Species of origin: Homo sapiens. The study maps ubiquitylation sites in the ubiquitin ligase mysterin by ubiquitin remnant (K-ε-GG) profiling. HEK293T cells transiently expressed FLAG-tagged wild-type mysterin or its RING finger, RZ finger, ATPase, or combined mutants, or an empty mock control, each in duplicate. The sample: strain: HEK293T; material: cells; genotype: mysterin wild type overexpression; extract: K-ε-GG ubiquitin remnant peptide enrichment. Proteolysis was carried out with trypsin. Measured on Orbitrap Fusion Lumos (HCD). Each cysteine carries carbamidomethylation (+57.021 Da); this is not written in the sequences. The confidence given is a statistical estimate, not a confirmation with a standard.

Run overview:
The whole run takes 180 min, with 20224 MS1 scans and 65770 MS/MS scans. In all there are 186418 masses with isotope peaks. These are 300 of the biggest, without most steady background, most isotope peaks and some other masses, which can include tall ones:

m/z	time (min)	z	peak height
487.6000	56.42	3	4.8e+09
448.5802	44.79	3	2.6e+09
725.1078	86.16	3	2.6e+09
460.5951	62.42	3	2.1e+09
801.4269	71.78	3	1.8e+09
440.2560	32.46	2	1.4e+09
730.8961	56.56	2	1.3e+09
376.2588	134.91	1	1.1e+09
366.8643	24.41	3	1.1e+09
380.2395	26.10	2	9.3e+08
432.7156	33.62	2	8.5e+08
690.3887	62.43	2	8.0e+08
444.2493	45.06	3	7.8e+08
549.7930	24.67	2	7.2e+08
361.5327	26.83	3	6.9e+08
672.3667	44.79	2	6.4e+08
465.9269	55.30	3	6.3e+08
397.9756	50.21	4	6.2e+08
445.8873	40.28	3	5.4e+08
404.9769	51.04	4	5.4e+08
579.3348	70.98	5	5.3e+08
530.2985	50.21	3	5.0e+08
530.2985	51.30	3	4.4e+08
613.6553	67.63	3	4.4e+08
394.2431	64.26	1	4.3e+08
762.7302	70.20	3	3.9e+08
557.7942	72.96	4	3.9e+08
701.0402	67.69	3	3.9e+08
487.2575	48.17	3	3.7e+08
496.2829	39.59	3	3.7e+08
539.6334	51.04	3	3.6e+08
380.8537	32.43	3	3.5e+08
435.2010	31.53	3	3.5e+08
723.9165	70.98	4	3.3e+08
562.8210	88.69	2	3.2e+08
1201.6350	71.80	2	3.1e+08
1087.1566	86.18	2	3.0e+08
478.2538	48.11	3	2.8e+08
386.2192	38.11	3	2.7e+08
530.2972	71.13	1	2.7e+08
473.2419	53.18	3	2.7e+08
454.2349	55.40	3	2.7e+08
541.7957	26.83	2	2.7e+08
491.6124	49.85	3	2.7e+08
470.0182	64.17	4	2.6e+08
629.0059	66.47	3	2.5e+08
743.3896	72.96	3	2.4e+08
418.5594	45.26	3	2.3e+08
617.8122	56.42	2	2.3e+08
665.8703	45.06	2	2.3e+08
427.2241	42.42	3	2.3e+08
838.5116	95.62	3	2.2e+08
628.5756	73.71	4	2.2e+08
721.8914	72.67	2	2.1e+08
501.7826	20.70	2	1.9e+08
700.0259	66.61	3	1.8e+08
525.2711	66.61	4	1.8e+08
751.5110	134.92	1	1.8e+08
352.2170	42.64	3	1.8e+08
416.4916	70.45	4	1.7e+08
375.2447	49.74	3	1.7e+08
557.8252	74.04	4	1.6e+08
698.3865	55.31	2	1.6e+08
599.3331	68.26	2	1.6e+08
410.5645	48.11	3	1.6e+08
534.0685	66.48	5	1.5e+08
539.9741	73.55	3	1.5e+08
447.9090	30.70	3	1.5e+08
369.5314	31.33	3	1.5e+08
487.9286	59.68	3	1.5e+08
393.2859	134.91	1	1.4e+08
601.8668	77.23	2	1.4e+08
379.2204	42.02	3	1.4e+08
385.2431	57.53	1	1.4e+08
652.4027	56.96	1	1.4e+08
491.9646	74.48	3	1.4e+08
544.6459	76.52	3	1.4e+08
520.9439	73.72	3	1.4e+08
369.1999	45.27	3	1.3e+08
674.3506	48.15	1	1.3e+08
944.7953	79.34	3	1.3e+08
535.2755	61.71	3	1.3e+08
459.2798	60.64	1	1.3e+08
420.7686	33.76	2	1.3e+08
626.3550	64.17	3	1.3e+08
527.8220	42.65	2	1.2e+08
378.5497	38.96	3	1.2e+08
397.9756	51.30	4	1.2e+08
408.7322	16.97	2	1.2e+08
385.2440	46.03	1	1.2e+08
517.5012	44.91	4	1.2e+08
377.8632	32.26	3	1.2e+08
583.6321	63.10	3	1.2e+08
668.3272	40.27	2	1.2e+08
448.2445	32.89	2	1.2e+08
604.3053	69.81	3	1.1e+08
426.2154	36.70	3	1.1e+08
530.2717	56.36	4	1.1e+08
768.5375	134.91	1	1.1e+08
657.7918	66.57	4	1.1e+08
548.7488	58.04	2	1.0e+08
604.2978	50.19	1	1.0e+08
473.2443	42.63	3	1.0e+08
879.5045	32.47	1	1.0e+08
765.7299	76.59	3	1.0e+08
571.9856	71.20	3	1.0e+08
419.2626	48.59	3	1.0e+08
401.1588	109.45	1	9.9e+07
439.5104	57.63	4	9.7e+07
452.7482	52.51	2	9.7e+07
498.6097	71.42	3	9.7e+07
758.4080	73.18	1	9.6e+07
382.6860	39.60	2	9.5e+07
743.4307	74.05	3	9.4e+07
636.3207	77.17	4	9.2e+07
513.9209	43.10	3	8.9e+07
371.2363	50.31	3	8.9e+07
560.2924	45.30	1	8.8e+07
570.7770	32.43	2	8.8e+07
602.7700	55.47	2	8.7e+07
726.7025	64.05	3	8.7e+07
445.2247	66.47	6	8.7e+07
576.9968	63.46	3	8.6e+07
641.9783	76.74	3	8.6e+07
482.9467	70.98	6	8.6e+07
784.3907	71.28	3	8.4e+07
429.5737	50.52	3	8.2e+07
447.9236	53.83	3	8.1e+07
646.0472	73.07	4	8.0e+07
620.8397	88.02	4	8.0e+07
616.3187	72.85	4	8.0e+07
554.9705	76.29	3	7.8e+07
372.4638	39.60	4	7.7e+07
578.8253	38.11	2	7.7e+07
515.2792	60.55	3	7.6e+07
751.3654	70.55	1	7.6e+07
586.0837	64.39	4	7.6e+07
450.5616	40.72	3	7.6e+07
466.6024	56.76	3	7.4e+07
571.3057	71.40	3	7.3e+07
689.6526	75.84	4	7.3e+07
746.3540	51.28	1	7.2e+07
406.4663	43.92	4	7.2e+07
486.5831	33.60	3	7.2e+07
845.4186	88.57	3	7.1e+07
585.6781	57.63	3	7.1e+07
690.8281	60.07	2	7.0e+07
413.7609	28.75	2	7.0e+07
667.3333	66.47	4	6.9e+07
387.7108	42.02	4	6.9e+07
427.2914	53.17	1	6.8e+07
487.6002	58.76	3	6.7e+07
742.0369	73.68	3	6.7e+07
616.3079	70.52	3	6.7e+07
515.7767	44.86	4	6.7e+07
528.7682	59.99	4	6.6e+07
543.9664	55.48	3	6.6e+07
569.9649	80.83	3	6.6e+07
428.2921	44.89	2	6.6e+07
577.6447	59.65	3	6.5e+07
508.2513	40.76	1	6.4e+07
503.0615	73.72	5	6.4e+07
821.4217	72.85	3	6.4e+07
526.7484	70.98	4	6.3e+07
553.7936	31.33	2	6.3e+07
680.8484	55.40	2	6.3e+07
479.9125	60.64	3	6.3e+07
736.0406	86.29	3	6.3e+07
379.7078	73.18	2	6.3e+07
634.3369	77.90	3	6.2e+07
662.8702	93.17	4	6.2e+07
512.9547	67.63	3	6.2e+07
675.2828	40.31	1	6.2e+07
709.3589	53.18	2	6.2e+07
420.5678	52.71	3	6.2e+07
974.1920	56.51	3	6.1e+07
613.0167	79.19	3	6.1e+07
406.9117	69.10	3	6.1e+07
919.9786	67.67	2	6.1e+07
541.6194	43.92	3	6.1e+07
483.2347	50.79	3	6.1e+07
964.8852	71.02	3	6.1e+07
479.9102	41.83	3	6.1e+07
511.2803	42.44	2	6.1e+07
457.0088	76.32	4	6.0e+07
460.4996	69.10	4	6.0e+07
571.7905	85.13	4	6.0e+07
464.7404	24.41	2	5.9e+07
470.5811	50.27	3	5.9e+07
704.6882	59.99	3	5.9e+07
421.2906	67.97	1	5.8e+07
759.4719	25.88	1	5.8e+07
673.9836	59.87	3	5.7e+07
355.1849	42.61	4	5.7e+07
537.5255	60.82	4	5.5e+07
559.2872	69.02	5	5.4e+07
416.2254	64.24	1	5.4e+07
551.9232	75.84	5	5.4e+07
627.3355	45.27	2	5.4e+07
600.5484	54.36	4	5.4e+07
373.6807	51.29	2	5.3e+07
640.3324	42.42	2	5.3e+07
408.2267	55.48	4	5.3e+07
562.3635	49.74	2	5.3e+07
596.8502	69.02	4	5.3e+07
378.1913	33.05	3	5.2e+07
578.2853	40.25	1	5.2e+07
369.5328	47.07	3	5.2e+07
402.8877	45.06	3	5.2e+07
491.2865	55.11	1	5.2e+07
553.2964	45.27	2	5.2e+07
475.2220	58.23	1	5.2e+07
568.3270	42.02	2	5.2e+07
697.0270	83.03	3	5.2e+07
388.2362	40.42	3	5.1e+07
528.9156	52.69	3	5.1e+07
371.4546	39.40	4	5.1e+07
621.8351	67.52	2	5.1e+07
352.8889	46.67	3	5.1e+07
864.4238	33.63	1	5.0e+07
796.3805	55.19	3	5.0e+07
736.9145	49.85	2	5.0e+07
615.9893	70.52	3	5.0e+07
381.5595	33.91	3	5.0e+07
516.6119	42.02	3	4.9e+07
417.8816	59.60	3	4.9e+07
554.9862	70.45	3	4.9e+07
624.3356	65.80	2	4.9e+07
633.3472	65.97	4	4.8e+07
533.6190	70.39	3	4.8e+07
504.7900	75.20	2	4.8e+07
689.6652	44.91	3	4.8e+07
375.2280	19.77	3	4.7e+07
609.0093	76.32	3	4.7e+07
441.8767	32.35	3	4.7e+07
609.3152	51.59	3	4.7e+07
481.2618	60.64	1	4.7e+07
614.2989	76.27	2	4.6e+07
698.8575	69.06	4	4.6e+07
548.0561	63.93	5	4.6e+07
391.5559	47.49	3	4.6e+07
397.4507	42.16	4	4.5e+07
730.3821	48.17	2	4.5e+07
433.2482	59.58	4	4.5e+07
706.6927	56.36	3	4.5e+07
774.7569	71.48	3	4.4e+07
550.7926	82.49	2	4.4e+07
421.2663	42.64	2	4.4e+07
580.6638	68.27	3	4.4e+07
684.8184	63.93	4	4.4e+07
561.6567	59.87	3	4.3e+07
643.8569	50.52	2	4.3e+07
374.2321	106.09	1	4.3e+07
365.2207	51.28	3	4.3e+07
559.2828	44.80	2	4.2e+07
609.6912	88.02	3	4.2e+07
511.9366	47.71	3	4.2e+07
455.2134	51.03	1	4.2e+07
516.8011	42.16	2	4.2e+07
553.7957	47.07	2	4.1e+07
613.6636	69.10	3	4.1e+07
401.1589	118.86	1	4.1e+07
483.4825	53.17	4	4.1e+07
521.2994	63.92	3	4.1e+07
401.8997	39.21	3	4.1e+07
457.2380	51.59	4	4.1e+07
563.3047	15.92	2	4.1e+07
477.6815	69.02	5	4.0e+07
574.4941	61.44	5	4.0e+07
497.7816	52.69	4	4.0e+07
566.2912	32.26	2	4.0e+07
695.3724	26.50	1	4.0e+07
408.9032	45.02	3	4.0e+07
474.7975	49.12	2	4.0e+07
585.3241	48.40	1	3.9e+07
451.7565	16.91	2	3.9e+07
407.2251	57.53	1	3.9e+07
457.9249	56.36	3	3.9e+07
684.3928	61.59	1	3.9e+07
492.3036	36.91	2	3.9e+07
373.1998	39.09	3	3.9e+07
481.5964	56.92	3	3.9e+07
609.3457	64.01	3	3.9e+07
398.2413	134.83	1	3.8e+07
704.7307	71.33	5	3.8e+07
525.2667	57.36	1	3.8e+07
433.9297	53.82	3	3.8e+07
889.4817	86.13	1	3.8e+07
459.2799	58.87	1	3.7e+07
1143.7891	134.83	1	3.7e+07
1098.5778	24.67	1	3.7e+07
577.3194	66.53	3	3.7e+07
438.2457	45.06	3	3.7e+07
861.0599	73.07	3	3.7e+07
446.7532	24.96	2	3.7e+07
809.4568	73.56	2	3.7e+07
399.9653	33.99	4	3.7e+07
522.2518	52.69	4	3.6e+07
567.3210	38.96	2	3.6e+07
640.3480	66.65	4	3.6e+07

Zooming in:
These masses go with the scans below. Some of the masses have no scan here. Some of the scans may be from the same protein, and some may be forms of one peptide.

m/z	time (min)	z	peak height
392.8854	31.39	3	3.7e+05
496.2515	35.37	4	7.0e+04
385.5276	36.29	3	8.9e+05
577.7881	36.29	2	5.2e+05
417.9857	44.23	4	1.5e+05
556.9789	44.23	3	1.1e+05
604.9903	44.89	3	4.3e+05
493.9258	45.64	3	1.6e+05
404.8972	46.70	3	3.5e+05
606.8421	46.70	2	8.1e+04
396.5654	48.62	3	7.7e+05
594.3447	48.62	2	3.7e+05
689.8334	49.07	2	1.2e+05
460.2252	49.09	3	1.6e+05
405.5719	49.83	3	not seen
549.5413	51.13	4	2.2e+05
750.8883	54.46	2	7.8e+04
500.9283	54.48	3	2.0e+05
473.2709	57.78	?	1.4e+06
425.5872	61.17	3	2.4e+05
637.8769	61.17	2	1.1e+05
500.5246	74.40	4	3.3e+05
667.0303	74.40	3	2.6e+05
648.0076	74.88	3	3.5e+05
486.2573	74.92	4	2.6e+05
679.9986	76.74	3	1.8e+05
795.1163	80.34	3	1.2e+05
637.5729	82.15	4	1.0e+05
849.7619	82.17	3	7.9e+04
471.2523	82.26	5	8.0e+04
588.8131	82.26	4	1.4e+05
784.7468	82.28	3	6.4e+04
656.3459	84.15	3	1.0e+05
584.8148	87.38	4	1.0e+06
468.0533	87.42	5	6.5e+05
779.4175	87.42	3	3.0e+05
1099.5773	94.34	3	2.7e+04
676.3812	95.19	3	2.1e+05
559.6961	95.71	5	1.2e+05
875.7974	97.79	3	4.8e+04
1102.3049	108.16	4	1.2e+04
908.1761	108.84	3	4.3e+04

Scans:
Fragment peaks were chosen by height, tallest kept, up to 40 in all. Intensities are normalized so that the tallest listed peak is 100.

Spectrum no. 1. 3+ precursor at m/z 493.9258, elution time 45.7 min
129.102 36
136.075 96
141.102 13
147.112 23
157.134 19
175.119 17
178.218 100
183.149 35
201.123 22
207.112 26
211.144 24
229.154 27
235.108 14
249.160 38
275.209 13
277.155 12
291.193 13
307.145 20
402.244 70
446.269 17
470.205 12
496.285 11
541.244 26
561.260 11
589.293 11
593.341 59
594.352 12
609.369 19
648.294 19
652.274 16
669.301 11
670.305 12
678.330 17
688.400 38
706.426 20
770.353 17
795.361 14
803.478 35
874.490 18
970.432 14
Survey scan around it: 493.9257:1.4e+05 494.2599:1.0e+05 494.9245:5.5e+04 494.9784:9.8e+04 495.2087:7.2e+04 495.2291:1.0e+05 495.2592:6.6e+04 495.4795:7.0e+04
Top hit: PGVK[GG]LTTQAYCK
How sure: confident
Runners-up: -
Protein: ER membrane protein complex subunit 8 (EMC8, O43402)
Annotated peaks: 129.102 -> y1-H2O | 136.075 -> immonium Y | 147.112 -> y1 | 307.145 -> y2 | 470.205 -> y3 | 496.285 -> b4 | 541.244 -> y4 | 609.369 -> b5 | 652.274 -> y5-NH3 | 669.301 -> y5 | 770.353 -> y6

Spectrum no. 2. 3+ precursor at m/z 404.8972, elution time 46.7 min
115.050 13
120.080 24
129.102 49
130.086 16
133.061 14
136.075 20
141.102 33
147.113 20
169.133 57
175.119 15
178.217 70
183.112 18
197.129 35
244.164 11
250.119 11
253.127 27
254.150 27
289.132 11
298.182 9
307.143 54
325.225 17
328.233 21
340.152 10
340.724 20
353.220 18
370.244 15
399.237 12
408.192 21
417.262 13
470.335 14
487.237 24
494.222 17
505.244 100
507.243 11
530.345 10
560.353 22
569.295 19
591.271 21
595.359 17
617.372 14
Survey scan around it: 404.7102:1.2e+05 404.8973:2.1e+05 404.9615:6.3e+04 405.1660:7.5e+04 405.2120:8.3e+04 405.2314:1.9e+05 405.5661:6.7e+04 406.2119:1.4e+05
Top hit: PVGVK[GG]IPTCK
How sure: confident
Runners-up: -
Protein: Activator of 90 kDa heat shock protein ATPase homolog 1 (AHSA1, O95433)
Annotated peaks: 129.102 -> y1-H2O | 130.086 -> y1-NH3 | 147.113 -> y1 | 169.133 -> a2 | 197.129 -> b2 | 253.127 -> y4(2+) | 254.150 -> b3 | 289.132 -> y2-H2O | 298.182 -> b5(2+) | 307.143 -> y2 | 325.225 -> a4 | 353.220 -> b4 | 399.237 -> internal GVK[GG] | 408.192 -> y3 | 487.237 -> y4-H2O | 505.244 -> y4 | 595.359 -> b5

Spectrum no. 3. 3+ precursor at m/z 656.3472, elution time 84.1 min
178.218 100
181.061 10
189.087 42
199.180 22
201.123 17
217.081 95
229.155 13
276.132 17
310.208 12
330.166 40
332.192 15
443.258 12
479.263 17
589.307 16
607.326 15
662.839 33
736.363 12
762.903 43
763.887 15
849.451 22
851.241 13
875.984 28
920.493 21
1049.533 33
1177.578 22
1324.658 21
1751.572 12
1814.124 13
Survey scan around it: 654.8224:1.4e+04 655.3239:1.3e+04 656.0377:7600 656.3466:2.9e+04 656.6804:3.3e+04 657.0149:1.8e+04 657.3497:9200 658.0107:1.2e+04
Top hit: SELISIFQEAK[GG]QFGQK
How sure: confident
Runners-up: -
Protein: Armadillo repeat-containing X-linked protein 5 (ARMCX5, Q6P1M9)
Annotated peaks: 189.087 -> a2 | 201.123 -> internal IS | 217.081 -> b2 | 276.132 -> internal FQ | 330.166 -> b3 | 332.192 -> y3 | 443.258 -> b4 | 479.263 -> y4 | 589.307 -> y9(2+) | 607.326 -> y5 | 662.839 -> y10(2+) | 736.363 -> b12-NH3(2+) | 762.903 -> y12(2+) | 849.451 -> y6 | 875.984 -> y14(2+) | 920.493 -> y7 | 1049.533 -> y8 | 1177.578 -> y9 | 1324.658 -> y10

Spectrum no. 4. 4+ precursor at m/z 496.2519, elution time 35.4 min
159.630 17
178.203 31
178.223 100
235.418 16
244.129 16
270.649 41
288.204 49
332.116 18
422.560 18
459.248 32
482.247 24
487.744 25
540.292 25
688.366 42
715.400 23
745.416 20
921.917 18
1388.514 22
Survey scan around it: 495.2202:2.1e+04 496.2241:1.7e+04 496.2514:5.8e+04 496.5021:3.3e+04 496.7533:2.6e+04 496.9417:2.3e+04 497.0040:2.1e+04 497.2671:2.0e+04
Top hit: REEK[GG]YEKEVHHDIR
How sure: doubtful
Runners-up: REEKYEK[GG]EVHHDIR (doubtful)
The site of the modification is ambiguous.
Protein: Coxsackievirus and adenovirus receptor (CXADR, P78310), if the peptide is right
Annotated peaks for the first candidate: 270.649 -> y4(2+) | 288.204 -> y2 | 540.292 -> y4

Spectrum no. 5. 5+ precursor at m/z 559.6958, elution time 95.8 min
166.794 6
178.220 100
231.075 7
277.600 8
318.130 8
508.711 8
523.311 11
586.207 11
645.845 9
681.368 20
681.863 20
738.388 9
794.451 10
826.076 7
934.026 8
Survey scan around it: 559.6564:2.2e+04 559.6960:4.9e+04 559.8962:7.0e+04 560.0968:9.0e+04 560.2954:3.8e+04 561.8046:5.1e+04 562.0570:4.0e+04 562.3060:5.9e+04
Top hit: ESNKLVEEFMLLANMAVAHK[GG]IHR
How sure: tentative
Runners-up: -
Protein: DIS3-like exonuclease 2 (DIS3L2, Q8IYB7), if the peptide is right
Annotated peaks: 523.311 -> y8(2+) | 645.845 -> y10(2+) | 681.368 -> y11(2+) | 794.451 -> y13(2+)

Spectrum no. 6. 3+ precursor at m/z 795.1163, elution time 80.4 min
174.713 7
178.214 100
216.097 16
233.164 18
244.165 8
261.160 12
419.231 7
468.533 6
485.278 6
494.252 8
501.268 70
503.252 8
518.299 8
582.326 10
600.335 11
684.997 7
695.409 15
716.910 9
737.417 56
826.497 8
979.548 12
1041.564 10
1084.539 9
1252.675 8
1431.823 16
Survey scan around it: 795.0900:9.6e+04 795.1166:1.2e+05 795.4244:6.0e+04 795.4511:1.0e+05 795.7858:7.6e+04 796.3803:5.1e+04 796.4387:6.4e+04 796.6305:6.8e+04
Top hit: FLSAVLAAQK[GG]AQSQLLVPEQK
How sure: fairly confident
Runners-up: -
Protein: Inositol polyphosphate 5-phosphatase OCRL (OCRL, Q01968)
Annotated peaks: 233.164 -> a2 | 261.160 -> b2 | 419.231 -> b4 | 501.268 -> y4 | 518.299 -> b5 | 582.326 -> y5-H2O | 600.335 -> y5 | 695.409 -> y6-H2O | 826.497 -> y7

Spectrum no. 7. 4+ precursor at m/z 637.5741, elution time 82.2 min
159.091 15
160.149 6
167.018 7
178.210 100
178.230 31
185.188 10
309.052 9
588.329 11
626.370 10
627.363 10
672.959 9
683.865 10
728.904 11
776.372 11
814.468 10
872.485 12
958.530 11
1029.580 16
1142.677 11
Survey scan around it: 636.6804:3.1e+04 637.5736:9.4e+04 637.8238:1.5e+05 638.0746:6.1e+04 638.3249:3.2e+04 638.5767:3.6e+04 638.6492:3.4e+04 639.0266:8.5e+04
Top hit: FEKELEEWDAQLAQK[GG]ALQEK
How sure: fairly confident
Runners-up: -
Protein: Ubiquitin carboxyl-terminal hydrolase 25 (USP25, Q9UHP3)
Annotated peaks: 159.091 -> immonium W | 588.329 -> y5 | 728.904 -> y12(2+) | 776.372 -> b6 | 958.530 -> y7 | 1029.580 -> y8

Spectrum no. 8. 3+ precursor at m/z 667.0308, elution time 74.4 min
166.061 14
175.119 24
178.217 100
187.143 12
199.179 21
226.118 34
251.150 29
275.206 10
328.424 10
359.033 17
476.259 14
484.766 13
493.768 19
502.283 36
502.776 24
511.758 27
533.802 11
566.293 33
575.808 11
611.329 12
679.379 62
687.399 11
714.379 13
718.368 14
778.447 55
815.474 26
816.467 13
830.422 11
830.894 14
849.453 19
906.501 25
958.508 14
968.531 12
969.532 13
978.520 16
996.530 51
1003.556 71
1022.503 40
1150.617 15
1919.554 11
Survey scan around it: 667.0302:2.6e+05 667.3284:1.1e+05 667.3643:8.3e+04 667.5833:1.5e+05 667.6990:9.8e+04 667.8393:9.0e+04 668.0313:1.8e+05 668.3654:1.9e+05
Top hit: IHNK[GG]LEFPQVLYLDR
How sure: confident
Runners-up: -
Protein: Ubiquitin carboxyl-terminal hydrolase 25 (USP25, Q9UHP3)
Annotated peaks: 175.119 -> y1 | 226.118 -> internal PQ | 251.150 -> b2 | 493.768 -> y8-NH3(2+) | 502.283 -> y8(2+) | 566.293 -> y4 | 575.808 -> y9(2+) | 611.329 -> b9(2+) | 679.379 -> y5 | 778.447 -> y6 | 849.453 -> b6 | 906.501 -> y7 | 968.531 -> a7 | 969.532 -> a7 M+1 | 978.520 -> b7-H2O | 996.530 -> b7 | 1003.556 -> y8 | 1150.617 -> y9

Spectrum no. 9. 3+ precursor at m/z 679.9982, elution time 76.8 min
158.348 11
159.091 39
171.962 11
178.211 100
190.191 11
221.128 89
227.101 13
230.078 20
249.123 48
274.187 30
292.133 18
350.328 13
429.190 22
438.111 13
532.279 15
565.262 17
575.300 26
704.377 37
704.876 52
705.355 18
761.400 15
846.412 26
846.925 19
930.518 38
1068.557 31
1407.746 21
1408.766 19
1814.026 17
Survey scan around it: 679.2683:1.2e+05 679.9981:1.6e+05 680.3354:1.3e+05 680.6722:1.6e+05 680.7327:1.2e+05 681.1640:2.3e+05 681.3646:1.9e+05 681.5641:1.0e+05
Top hit: NDWTNPEINK[GG]AVLHLC
How sure: fairly confident
Runners-up: -
Protein: ER membrane protein complex subunit 8 (EMC8, O43402)
Annotated peaks: 159.091 -> immonium W | 230.078 -> b2 | 292.133 -> y2 | 429.190 -> y3 | 704.377 -> y11(2+) | 704.876 -> y11(2+) M+1 | 761.400 -> y12(2+) | 1068.557 -> y8 | 1407.746 -> y11

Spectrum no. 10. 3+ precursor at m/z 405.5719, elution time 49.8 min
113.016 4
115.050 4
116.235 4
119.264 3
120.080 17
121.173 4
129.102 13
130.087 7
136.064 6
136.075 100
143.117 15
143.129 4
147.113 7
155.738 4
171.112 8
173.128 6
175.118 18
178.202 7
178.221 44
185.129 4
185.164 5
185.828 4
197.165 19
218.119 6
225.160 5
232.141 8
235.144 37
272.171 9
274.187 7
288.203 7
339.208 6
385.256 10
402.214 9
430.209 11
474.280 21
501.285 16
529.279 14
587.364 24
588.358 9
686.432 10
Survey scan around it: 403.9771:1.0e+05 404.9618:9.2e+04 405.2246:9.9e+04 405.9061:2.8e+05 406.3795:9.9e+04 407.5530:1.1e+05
Top hit: no peptide assigned

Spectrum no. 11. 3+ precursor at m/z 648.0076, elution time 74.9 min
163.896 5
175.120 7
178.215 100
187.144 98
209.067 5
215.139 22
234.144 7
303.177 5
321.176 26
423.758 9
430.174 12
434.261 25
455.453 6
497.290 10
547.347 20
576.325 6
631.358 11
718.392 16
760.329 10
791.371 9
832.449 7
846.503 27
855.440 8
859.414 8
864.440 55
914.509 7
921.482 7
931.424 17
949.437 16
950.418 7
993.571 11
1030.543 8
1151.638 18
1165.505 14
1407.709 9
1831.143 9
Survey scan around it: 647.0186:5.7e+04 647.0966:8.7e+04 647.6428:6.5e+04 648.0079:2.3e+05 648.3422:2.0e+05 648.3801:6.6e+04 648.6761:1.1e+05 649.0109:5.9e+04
Top hit: TLYEHFSAFGK[GG]ILSSK
How sure: confident
Runners-up: -
Protein: Polyadenylate-binding protein 4-like (PABPC4L, P0CB38)
Annotated peaks: 187.144 -> a2 | 215.139 -> b2 | 234.144 -> y2 | 321.176 -> y3 | 423.758 -> y7(2+) | 430.174 -> internal YEH | 434.261 -> y4 | 497.290 -> y8(2+) | 547.347 -> y5 | 576.325 -> y10(2+) | 718.392 -> y12(2+) | 791.371 -> b6 | 846.503 -> y7 | 855.440 -> y14-H2O(2+) | 864.440 -> y14(2+) | 931.424 -> b8-H2O | 949.437 -> b8 | 993.571 -> y8 | 1151.638 -> y10

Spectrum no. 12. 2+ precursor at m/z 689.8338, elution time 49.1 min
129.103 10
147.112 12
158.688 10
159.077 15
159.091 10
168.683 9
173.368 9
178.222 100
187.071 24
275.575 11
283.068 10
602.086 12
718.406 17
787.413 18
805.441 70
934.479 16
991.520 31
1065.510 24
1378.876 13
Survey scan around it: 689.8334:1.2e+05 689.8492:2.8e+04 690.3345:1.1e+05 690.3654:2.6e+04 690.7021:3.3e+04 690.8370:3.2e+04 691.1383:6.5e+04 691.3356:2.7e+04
Top hit: DASNWSTDK[GG]LK
How sure: confident
Runners-up: -
Protein: Activator of 90 kDa heat shock protein ATPase homolog 1 (AHSA1, O95433)
Annotated peaks: 129.103 -> y1-H2O | 147.112 -> y1 | 159.077 -> a2 | 159.091 -> immonium W | 187.071 -> b2 | 718.406 -> y5 | 805.441 -> y6 | 991.520 -> y7

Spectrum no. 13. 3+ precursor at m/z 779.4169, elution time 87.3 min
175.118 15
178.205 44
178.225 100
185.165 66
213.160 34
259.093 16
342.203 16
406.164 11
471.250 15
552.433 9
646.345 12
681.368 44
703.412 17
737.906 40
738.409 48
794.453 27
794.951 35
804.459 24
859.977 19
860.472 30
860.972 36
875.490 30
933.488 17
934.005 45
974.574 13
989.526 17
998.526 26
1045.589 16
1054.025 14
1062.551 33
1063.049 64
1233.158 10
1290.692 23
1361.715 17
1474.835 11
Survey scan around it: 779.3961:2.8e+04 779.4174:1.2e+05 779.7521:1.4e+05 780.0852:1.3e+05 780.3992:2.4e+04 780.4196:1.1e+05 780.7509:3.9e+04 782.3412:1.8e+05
Top hit: LVEEFMLLANMAVAHK[GG]IHR
How sure: confident
Runners-up: -
Protein: DIS3-like exonuclease 2 (DIS3L2, Q8IYB7)
Annotated peaks: 175.118 -> y1 | 185.165 -> a2 | 213.160 -> b2 | 259.093 -> internal EE | 342.203 -> b3 | 406.164 -> internal EEF | 471.250 -> b4 | 681.368 -> y11(2+) | 737.906 -> y12(2+) | 738.409 -> y12(2+) M+1 | 794.453 -> y13(2+) | 794.951 -> y13(2+) M+1 | 804.459 -> y5 | 859.977 -> y14(2+) | 860.472 -> y14(2+) M+1 | 860.972 -> y14(2+) M+2 | 875.490 -> y6 | 933.488 -> y15(2+) | 974.574 -> y7 | 989.526 -> y16-NH3(2+) | 1045.589 -> y8 | 1054.025 -> y17-NH3(2+) | 1062.551 -> y17(2+) | 1063.049 -> y17(2+) M+1 | 1290.692 -> y10 | 1361.715 -> y11 | 1474.835 -> y12

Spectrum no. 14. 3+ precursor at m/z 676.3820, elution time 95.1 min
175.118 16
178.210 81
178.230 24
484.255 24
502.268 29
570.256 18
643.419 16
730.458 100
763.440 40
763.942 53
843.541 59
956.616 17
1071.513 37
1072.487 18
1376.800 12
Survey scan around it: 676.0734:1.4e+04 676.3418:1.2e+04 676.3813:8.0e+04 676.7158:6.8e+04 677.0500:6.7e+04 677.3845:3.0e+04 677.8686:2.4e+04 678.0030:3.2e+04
Top hit: unidentified

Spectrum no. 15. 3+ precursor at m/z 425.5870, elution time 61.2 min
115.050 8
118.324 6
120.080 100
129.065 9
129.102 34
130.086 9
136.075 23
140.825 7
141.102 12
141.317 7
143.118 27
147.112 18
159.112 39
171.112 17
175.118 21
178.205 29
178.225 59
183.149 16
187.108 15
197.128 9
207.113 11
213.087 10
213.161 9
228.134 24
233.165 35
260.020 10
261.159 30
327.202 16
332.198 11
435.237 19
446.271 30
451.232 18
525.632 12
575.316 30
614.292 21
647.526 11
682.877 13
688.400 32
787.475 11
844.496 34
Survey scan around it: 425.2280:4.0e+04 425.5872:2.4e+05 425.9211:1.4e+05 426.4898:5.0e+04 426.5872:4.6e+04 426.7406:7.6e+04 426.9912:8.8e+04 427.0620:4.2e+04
Top hit: FLAVGVLEGK[GG]K
How sure: confident
Runners-up: -
Protein: Ubiquitin carboxyl-terminal hydrolase 25 (USP25, Q9UHP3)
Annotated peaks: 120.080 -> immonium F | 129.102 -> y1-H2O | 130.086 -> y1-NH3 | 147.112 -> y1 | 228.134 -> internal AVG | 233.165 -> a2 | 261.159 -> b2 | 327.202 -> internal AVGV | 332.198 -> b3 | 446.271 -> y3 | 575.316 -> y4 | 688.400 -> y5 | 787.475 -> y6 | 844.496 -> y7

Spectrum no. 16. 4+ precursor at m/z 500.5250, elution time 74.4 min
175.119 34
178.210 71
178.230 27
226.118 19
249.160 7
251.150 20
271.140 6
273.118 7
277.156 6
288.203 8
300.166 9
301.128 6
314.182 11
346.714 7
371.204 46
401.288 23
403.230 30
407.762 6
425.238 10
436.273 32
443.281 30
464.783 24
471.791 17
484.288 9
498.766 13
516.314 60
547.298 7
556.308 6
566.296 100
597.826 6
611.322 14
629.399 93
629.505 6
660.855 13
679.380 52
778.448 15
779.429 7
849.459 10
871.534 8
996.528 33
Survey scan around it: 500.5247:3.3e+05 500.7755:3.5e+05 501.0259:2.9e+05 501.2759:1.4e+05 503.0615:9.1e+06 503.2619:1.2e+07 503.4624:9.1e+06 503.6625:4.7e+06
The same neutral mass as scan 8, at another charge and at about the same time. Recurring here: scan 8's b2, b6, b7, b9(2+), y1, y4, y5 and y6.
Top hit: IHNK[GG]LEFPQVLYLDR
How sure: confident
Runners-up: -
Protein: Ubiquitin carboxyl-terminal hydrolase 25 (USP25, Q9UHP3)
Annotated peaks: 175.119 -> y1 | 251.150 -> b2 | 273.118 -> y2-NH3 | 403.230 -> y3 | 425.238 -> b6(2+) | 498.766 -> b7(2+) | 547.298 -> b8(2+) | 566.296 -> y4 | 611.322 -> b9(2+) | 660.855 -> b10(2+) | 679.380 -> y5 | 778.448 -> y6 | 849.459 -> b6 | 996.528 -> b7

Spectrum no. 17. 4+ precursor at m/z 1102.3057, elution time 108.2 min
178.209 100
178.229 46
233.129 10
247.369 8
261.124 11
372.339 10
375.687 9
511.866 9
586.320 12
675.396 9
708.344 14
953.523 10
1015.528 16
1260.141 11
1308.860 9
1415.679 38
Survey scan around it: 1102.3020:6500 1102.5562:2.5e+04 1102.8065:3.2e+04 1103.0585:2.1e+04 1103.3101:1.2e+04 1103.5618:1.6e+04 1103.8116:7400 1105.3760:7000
Top hit: SASGIVAVPFSEWLLGSK[GG]PASGYQAPYIPSTDPQDWLTQK
How sure: tentative
Runners-up: -
Protein: Nuclear receptor coactivator 4 (NCOA4, Q13772), if the peptide is right
Annotated peaks: 586.320 -> b7 | 708.344 -> y12(2+) | 1015.528 -> y8 | 1415.679 -> y12

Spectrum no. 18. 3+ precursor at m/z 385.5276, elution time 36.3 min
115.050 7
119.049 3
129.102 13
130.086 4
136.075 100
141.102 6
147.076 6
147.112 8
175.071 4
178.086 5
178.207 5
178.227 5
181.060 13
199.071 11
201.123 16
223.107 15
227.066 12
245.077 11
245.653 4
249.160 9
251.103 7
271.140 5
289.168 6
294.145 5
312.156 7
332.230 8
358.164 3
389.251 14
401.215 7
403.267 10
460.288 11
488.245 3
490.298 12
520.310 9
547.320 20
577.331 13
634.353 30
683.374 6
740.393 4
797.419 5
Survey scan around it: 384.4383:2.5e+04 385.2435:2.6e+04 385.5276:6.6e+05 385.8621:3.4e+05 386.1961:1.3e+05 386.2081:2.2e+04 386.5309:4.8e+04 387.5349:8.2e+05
Top hit: EDIYSSAK[GG]K
How sure: confident
Runners-up: -
Protein: Estradiol 17-beta-dehydrogenase 11 (HSD17B11, Q8NBQ5)
Annotated peaks: 129.102 -> y1-H2O | 130.086 -> y1-NH3 | 136.075 -> immonium Y | 147.076 -> internal SS-CO | 147.112 -> y1 | 175.071 -> internal SS | 223.107 -> internal YS-CO | 227.066 -> b2-H2O | 245.077 -> b2 | 251.103 -> internal YS | 358.164 -> b3 | 389.251 -> y2 | 401.215 -> internal SAK[GG] | 460.288 -> y3 | 488.245 -> internal SSAK[GG] | 547.320 -> y4 | 634.353 -> y5 | 797.419 -> y6

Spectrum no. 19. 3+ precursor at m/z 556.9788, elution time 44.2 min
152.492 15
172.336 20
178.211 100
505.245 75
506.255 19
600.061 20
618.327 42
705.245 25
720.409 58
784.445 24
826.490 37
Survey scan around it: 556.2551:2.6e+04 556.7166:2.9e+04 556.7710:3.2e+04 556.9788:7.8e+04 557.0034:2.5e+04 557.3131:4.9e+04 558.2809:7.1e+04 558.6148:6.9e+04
Top hit: TQARPVGVK[GG]IPTCK
How sure: fairly confident
Runners-up: -
Protein: Activator of 90 kDa heat shock protein ATPase homolog 1 (AHSA1, O95433)
Annotated peaks: 505.245 -> y4 | 618.327 -> y5 | 720.409 -> y12(2+) | 784.445 -> y13(2+)

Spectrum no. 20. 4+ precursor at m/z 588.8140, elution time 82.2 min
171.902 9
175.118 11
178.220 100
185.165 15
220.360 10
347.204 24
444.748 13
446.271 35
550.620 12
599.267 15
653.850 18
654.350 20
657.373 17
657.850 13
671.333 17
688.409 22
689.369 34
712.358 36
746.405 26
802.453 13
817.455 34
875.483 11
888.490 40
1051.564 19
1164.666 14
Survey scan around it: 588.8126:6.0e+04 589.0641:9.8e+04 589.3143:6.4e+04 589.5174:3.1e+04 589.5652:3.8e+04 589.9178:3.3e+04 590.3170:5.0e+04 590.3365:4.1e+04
Relative to scan 13, the neutral mass is about 16.00 Da heavier. Recurring here: scan 13's y1. Moved by the same mass, divided by the ion's charge: scan 13's y11(2+) to 689.369, y13(2+) to 802.453.
Top hit: LVEEFMLLANM[Oxidation]AVAHK[GG]IHR
How sure: fairly confident
Runners-up: -
Protein: DIS3-like exonuclease 2 (DIS3L2, Q8IYB7)
Annotated peaks: 175.118 -> y1 | 185.165 -> a2 | 653.850 -> y10(2+) | 654.350 -> y10(2+) M+1 | 657.373 -> y11-CH4SO(2+) | 689.369 -> y11(2+) | 802.453 -> y13(2+)

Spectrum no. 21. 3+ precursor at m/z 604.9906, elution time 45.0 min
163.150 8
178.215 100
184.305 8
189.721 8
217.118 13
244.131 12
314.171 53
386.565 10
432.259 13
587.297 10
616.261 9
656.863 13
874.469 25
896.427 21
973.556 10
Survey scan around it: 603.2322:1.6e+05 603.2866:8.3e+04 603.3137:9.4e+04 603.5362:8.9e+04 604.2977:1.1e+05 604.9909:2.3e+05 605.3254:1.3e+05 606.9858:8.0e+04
Top hit: VKDASPNQVAEK[GG]VASR
How sure: fairly confident
Runners-up: -
Protein: ER membrane protein complex subunit 8 (EMC8, O43402)
Annotated peaks: 432.259 -> y4 | 656.863 -> y11(2+) | 874.469 -> y7 | 973.556 -> y8

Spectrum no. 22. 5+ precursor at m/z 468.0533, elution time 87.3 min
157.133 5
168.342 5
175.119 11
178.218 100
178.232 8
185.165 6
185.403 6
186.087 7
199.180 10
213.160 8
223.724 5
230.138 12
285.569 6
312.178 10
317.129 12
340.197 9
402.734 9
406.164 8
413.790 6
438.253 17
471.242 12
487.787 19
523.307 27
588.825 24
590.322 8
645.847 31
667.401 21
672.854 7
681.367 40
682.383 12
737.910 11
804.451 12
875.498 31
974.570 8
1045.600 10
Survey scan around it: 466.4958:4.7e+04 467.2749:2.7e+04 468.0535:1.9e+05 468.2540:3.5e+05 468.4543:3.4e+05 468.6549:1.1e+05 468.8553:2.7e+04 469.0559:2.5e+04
Same neutral mass as scan 13, in a different charge state and at about the same time. Recurring here: that scan's b4, y1, y5, y6, y7, y8, y11(2+) and y12(2+).
Top hit: LVEEFMLLANMAVAHK[GG]IHR
How sure: confident
Runners-up: -
Protein: DIS3-like exonuclease 2 (DIS3L2, Q8IYB7)
Annotated peaks: 175.119 -> y1 | 185.165 -> a2 | 186.087 -> internal AN | 213.160 -> b2 | 312.178 -> y2 | 317.129 -> internal ANM | 402.734 -> y5(2+) | 406.164 -> internal EEF | 438.253 -> y6(2+) | 471.242 -> b4 | 487.787 -> y7(2+) | 523.307 -> y8(2+) | 588.825 -> y9(2+) | 645.847 -> y10(2+) | 667.401 -> y4 | 672.854 -> y11-NH3(2+) | 681.367 -> y11(2+) | 737.910 -> y12(2+) | 804.451 -> y5 | 875.498 -> y6 | 974.570 -> y7 | 1045.600 -> y8

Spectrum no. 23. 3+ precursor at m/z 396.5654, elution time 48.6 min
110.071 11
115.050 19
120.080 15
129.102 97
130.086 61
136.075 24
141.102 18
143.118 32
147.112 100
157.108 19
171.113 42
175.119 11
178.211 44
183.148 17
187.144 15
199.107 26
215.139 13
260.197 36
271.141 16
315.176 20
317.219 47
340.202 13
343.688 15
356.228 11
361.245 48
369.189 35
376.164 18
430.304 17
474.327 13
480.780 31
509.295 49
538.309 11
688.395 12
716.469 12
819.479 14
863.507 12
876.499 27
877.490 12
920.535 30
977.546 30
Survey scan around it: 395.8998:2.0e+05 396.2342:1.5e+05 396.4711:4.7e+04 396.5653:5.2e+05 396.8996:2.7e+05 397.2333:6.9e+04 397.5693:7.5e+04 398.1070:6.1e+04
Top hit: IPTCK[GG]ITLK
How sure: confident
Runners-up: -
Protein: Activator of 90 kDa heat shock protein ATPase homolog 1 (AHSA1, O95433)
Annotated peaks: 129.102 -> y1-H2O | 130.086 -> y1-NH3 | 147.112 -> y1 | 183.148 -> a2 | 260.197 -> y2 | 361.245 -> y3 | 474.327 -> y4 | 716.469 -> y5 | 876.499 -> y6 | 977.546 -> y7

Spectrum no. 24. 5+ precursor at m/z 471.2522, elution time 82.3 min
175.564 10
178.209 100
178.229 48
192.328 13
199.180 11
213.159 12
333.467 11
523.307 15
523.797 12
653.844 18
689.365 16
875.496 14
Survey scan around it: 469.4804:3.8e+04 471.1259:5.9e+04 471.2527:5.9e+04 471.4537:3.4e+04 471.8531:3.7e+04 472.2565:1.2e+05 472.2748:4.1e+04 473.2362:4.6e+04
Relative to scan 22, this peptide measures about 15.99 Da heavier. The peaks in common include scan 22's b2, y6 and y8(2+). Shifted by that mass, divided by the ion's charge: scan 22's y10(2+) to 653.844, y11(2+) to 689.365.
Top hit: LVEEFMLLANM[Oxidation]AVAHK[GG]IHR
How sure: fairly confident
Runners-up: -
Protein: DIS3-like exonuclease 2 (DIS3L2, Q8IYB7)
Annotated peaks: 213.159 -> b2 | 523.307 -> y8(2+) | 653.844 -> y10(2+) | 689.365 -> y11(2+) | 875.496 -> y6

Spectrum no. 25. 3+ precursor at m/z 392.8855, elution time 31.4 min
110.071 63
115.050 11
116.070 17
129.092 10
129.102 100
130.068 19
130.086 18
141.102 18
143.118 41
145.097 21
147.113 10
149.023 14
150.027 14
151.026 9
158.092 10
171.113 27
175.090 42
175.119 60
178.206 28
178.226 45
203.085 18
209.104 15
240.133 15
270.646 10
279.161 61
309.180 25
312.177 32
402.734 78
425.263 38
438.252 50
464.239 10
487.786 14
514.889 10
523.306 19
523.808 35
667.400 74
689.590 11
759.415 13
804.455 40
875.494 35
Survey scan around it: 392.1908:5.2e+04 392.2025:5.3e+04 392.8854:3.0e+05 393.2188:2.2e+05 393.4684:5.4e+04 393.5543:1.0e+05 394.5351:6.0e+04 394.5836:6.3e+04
Against scan 13, the neutral mass is about 1159.59 Da lighter. Recurring here: that scan's y1, y5 and y6.
Top hit: MAVAHK[GG]IHR
How sure: confident
Runners-up: -
Protein: DIS3-like exonuclease 2 (DIS3L2, Q8IYB7)
Annotated peaks: 110.071 -> immonium H | 143.118 -> internal AV-CO | 158.092 -> y1-NH3 | 171.113 -> internal AV | 175.090 -> a2 | 175.119 -> y1 | 203.085 -> b2 | 209.104 -> internal AH | 312.177 -> y2 | 402.734 -> y5(2+) | 425.263 -> y3 | 438.252 -> y6(2+) | 487.786 -> y7(2+) | 523.306 -> y8(2+) | 667.400 -> y4 | 804.455 -> y5 | 875.494 -> y6

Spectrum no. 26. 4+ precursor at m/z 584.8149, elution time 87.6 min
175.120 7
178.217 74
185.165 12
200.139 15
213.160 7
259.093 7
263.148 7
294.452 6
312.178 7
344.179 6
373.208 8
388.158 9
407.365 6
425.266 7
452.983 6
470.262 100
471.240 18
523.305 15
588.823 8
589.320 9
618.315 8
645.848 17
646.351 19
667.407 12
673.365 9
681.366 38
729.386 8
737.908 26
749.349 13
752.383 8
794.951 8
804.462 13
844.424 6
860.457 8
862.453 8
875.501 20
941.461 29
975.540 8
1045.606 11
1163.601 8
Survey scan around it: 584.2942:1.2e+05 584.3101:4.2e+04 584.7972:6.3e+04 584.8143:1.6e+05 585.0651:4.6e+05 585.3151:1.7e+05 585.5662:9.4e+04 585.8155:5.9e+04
The same neutral mass as scan 22, at another charge and at about the same time. Recurring here: scan 22's y5, y6, y8, y8(2+), y9(2+), y10(2+), y11(2+) and y12(2+).
Top hit: LVEEFMLLANMAVAHK[GG]IHR
How sure: confident
Runners-up: -
Protein: DIS3-like exonuclease 2 (DIS3L2, Q8IYB7)
Annotated peaks: 175.120 -> y1 | 185.165 -> a2 | 213.160 -> b2 | 259.093 -> internal EE | 312.178 -> y2 | 425.266 -> y3 | 471.240 -> b4 | 523.305 -> y8(2+) | 588.823 -> y9(2+) | 589.320 -> y9(2+) M+1 | 618.315 -> b5 | 645.848 -> y10(2+) | 646.351 -> y10(2+) M+1 | 667.407 -> y4 | 681.366 -> y11(2+) | 729.386 -> y12-NH3(2+) | 737.908 -> y12(2+) | 749.349 -> b6 | 804.462 -> y5 | 844.424 -> b7-H2O | 862.453 -> b7 | 875.501 -> y6 | 975.540 -> b8 | 1045.606 -> y8

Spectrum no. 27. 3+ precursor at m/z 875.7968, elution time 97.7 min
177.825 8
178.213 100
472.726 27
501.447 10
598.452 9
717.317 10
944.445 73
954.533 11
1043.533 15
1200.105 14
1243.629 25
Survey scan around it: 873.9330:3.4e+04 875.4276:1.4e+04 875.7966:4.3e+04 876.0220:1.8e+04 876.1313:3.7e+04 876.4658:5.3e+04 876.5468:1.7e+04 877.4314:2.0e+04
Top hit: ILPPGLLAYLESSDLVPEK[GG]DADR
How sure: tentative
Runners-up: -
Protein: DnaJ homolog subfamily C member 13 (DNAJC13, O75165), if the peptide is right
Annotated peaks: 472.726 -> y7(2+) | 944.445 -> y7 | 1200.105 -> y21(2+)

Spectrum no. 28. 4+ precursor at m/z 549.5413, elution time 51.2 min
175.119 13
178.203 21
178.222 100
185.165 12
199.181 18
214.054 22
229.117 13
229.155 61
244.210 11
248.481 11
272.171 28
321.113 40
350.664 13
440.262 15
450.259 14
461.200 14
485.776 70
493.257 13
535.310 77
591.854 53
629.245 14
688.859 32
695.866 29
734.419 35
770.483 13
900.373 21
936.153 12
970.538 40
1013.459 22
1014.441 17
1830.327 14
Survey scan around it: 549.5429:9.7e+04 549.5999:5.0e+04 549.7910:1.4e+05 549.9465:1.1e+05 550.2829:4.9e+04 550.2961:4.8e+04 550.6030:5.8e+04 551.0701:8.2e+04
Top hit: YPHCAVN[Deamidated]GLLVAEK[GG]QKPR
How sure: fairly confident
Runners-up: -
Protein: ER membrane protein complex subunit 8 (EMC8, O43402)
Annotated peaks: 175.119 -> y1 | 272.171 -> y2 | 450.259 -> y6(2+) | 485.776 -> y7(2+) | 535.310 -> y8(2+) | 591.854 -> y9(2+) | 629.245 -> b5 | 734.419 -> y12(2+) | 900.373 -> b8 | 970.538 -> y7 | 1013.459 -> b9

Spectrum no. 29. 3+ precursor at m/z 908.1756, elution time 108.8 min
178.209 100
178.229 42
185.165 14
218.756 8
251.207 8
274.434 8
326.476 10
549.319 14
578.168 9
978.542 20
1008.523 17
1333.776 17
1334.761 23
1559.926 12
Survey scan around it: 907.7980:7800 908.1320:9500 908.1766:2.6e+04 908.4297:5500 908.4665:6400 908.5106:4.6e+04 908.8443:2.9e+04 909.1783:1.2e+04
Top hit: IVDGPDPENIILILK[GG]TQSILFNR
How sure: tentative
Runners-up: -
Protein: DnaJ homolog subfamily C member 13 (DNAJC13, O75165), if the peptide is right
Annotated peaks: 185.165 -> a2 | 549.319 -> y4 | 978.542 -> y8 | 1333.776 -> y10 | 1559.926 -> y12

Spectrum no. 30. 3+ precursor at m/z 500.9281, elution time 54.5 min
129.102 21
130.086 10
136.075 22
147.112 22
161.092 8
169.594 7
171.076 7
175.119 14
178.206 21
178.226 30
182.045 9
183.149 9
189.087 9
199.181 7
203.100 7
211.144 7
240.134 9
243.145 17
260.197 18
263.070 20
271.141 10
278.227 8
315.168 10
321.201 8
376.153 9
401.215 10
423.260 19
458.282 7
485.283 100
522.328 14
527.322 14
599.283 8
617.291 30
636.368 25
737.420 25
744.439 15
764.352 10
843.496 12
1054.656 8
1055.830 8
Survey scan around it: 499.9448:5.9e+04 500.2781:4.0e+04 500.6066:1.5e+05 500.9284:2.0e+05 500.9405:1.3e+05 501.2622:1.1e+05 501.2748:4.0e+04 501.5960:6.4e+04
Top hit: SK[GG]ASEFTNVYIK
How sure: confident
Runners-up: -
Protein: Polyadenylate-binding protein 4-like (PABPC4L, P0CB38)
Annotated peaks: 129.102 -> y1-H2O | 130.086 -> y1-NH3 | 136.075 -> immonium Y | 147.112 -> y1 | 260.197 -> y2 | 315.168 -> internal TNV | 401.215 -> b3 | 423.260 -> y3 | 522.328 -> y4 | 599.283 -> b5-H2O | 617.291 -> b5 | 636.368 -> y5 | 737.420 -> y6 | 764.352 -> b6

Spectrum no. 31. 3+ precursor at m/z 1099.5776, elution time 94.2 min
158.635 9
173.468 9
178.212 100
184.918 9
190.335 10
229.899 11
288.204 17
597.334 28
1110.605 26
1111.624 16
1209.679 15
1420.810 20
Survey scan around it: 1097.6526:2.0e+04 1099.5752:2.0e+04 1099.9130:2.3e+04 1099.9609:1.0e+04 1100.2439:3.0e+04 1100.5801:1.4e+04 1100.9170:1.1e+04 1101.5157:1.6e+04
Top hit: AQFLIQEEFNK[GG]ETGQPLVGIETLPPDLR
How sure: tentative
Runners-up: -
Protein: Ubiquitin carboxyl-terminal hydrolase 25 (USP25, Q9UHP3), if the peptide is right
Annotated peaks: 288.204 -> y2 | 597.334 -> y5 | 1110.605 -> y10 | 1209.679 -> y11

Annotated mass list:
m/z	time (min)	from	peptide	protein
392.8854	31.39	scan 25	MAVAHK[GG]IHR	DIS3L2
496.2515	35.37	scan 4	REEK[GG]YEKEVHHDIR (only a guess)	CXADR, if the peptide is right
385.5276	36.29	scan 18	EDIYSSAK[GG]K	HSD17B11
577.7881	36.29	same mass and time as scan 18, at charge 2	EDIYSSAK[GG]K	HSD17B11
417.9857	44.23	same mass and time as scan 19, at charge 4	TQARPVGVK[GG]IPTCK	AHSA1
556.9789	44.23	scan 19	TQARPVGVK[GG]IPTCK	AHSA1
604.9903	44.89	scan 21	VKDASPNQVAEK[GG]VASR	EMC8
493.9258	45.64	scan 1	PGVK[GG]LTTQAYCK	EMC8
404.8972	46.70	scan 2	PVGVK[GG]IPTCK	AHSA1
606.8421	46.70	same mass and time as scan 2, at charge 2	PVGVK[GG]IPTCK	AHSA1
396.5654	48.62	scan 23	IPTCK[GG]ITLK	AHSA1
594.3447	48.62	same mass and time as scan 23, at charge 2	IPTCK[GG]ITLK	AHSA1
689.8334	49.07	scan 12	DASNWSTDK[GG]LK	AHSA1
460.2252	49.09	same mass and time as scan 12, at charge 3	DASNWSTDK[GG]LK	AHSA1
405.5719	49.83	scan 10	unknown	-
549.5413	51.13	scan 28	YPHCAVN[Deamidated]GLLVAEK[GG]QKPR	EMC8
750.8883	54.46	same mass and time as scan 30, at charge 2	SK[GG]ASEFTNVYIK	PABPC4L
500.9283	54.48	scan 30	SK[GG]ASEFTNVYIK	PABPC4L
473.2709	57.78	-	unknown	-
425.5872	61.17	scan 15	FLAVGVLEGK[GG]K	USP25
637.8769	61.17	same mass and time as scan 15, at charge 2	FLAVGVLEGK[GG]K	USP25
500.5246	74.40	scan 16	IHNK[GG]LEFPQVLYLDR	USP25
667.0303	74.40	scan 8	IHNK[GG]LEFPQVLYLDR	USP25
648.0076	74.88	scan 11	TLYEHFSAFGK[GG]ILSSK	PABPC4L
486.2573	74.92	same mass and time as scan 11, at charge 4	TLYEHFSAFGK[GG]ILSSK	PABPC4L
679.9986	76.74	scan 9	NDWTNPEINK[GG]AVLHLC	EMC8
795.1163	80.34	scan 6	FLSAVLAAQK[GG]AQSQLLVPEQK	OCRL
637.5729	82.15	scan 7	FEKELEEWDAQLAQK[GG]ALQEK	USP25
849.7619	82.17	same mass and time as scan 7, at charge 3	FEKELEEWDAQLAQK[GG]ALQEK	USP25
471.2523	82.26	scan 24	LVEEFMLLANM[Oxidation]AVAHK[GG]IHR	DIS3L2
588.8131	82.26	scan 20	LVEEFMLLANM[Oxidation]AVAHK[GG]IHR	DIS3L2
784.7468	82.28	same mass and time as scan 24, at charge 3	LVEEFMLLANM[Oxidation]AVAHK[GG]IHR	DIS3L2
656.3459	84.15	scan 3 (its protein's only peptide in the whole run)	SELISIFQEAK[GG]QFGQK	ARMCX5 (rests on one peptide)
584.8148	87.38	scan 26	LVEEFMLLANMAVAHK[GG]IHR	DIS3L2
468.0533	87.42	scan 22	LVEEFMLLANMAVAHK[GG]IHR	DIS3L2
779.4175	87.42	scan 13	LVEEFMLLANMAVAHK[GG]IHR	DIS3L2
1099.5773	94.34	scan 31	AQFLIQEEFNK[GG]ETGQPLVGIETLPPDLR (uncertain)	USP25, if the peptide is right
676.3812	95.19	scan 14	unknown	-
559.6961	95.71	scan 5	ESNKLVEEFMLLANMAVAHK[GG]IHR (uncertain)	DIS3L2, if the peptide is right
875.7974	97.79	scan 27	ILPPGLLAYLESSDLVPEK[GG]DADR (uncertain)	DNAJC13, if the peptide is right
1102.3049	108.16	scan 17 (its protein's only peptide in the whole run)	SASGIVAVPFSEWLLGSK[GG]PASGYQAPYIPSTDPQDWLTQK (uncertain)	NCOA4, if the peptide is right (rests on one peptide)
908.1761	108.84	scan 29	IVDGPDPENIILILK[GG]TQSILFNR (uncertain)	DNAJC13, if the peptide is right

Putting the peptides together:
- Scans 1, 9, 21 and 28: 4 peptides of ER membrane protein complex subunit 8 (EMC8, O43402). These scans cover residues 2-13, 21-38, 99-114 and 195-210 of its 210 residues.
- Scans 2, 12, 19 and 23: 4 peptides of Activator of 90 kDa heat shock protein ATPase homolog 1 (AHSA1, O95433). These scans cover residues 31-41 and 195-212 of its 338 residues.
- Scans 7, 8, 15 and 16: 3 peptides of Ubiquitin carboxyl-terminal hydrolase 25 (USP25, Q9UHP3). These scans cover residues 303-313, 389-403 and 696-715 of its 1055 residues. Scan 31 may belong here too.
- Scans 11 and 30: 2 peptides of Polyadenylate-binding protein 4-like (PABPC4L, P0CB38). These scans cover residues 113-128 and 184-195 of its 370 residues.
- Scans 13, 20, 22, 24, 25 and 26: 2 peptides of DIS3-like exonuclease 2 (DIS3L2, Q8IYB7). These scans cover residues 581-599 of its 885 residues. Scan 5 may belong here too.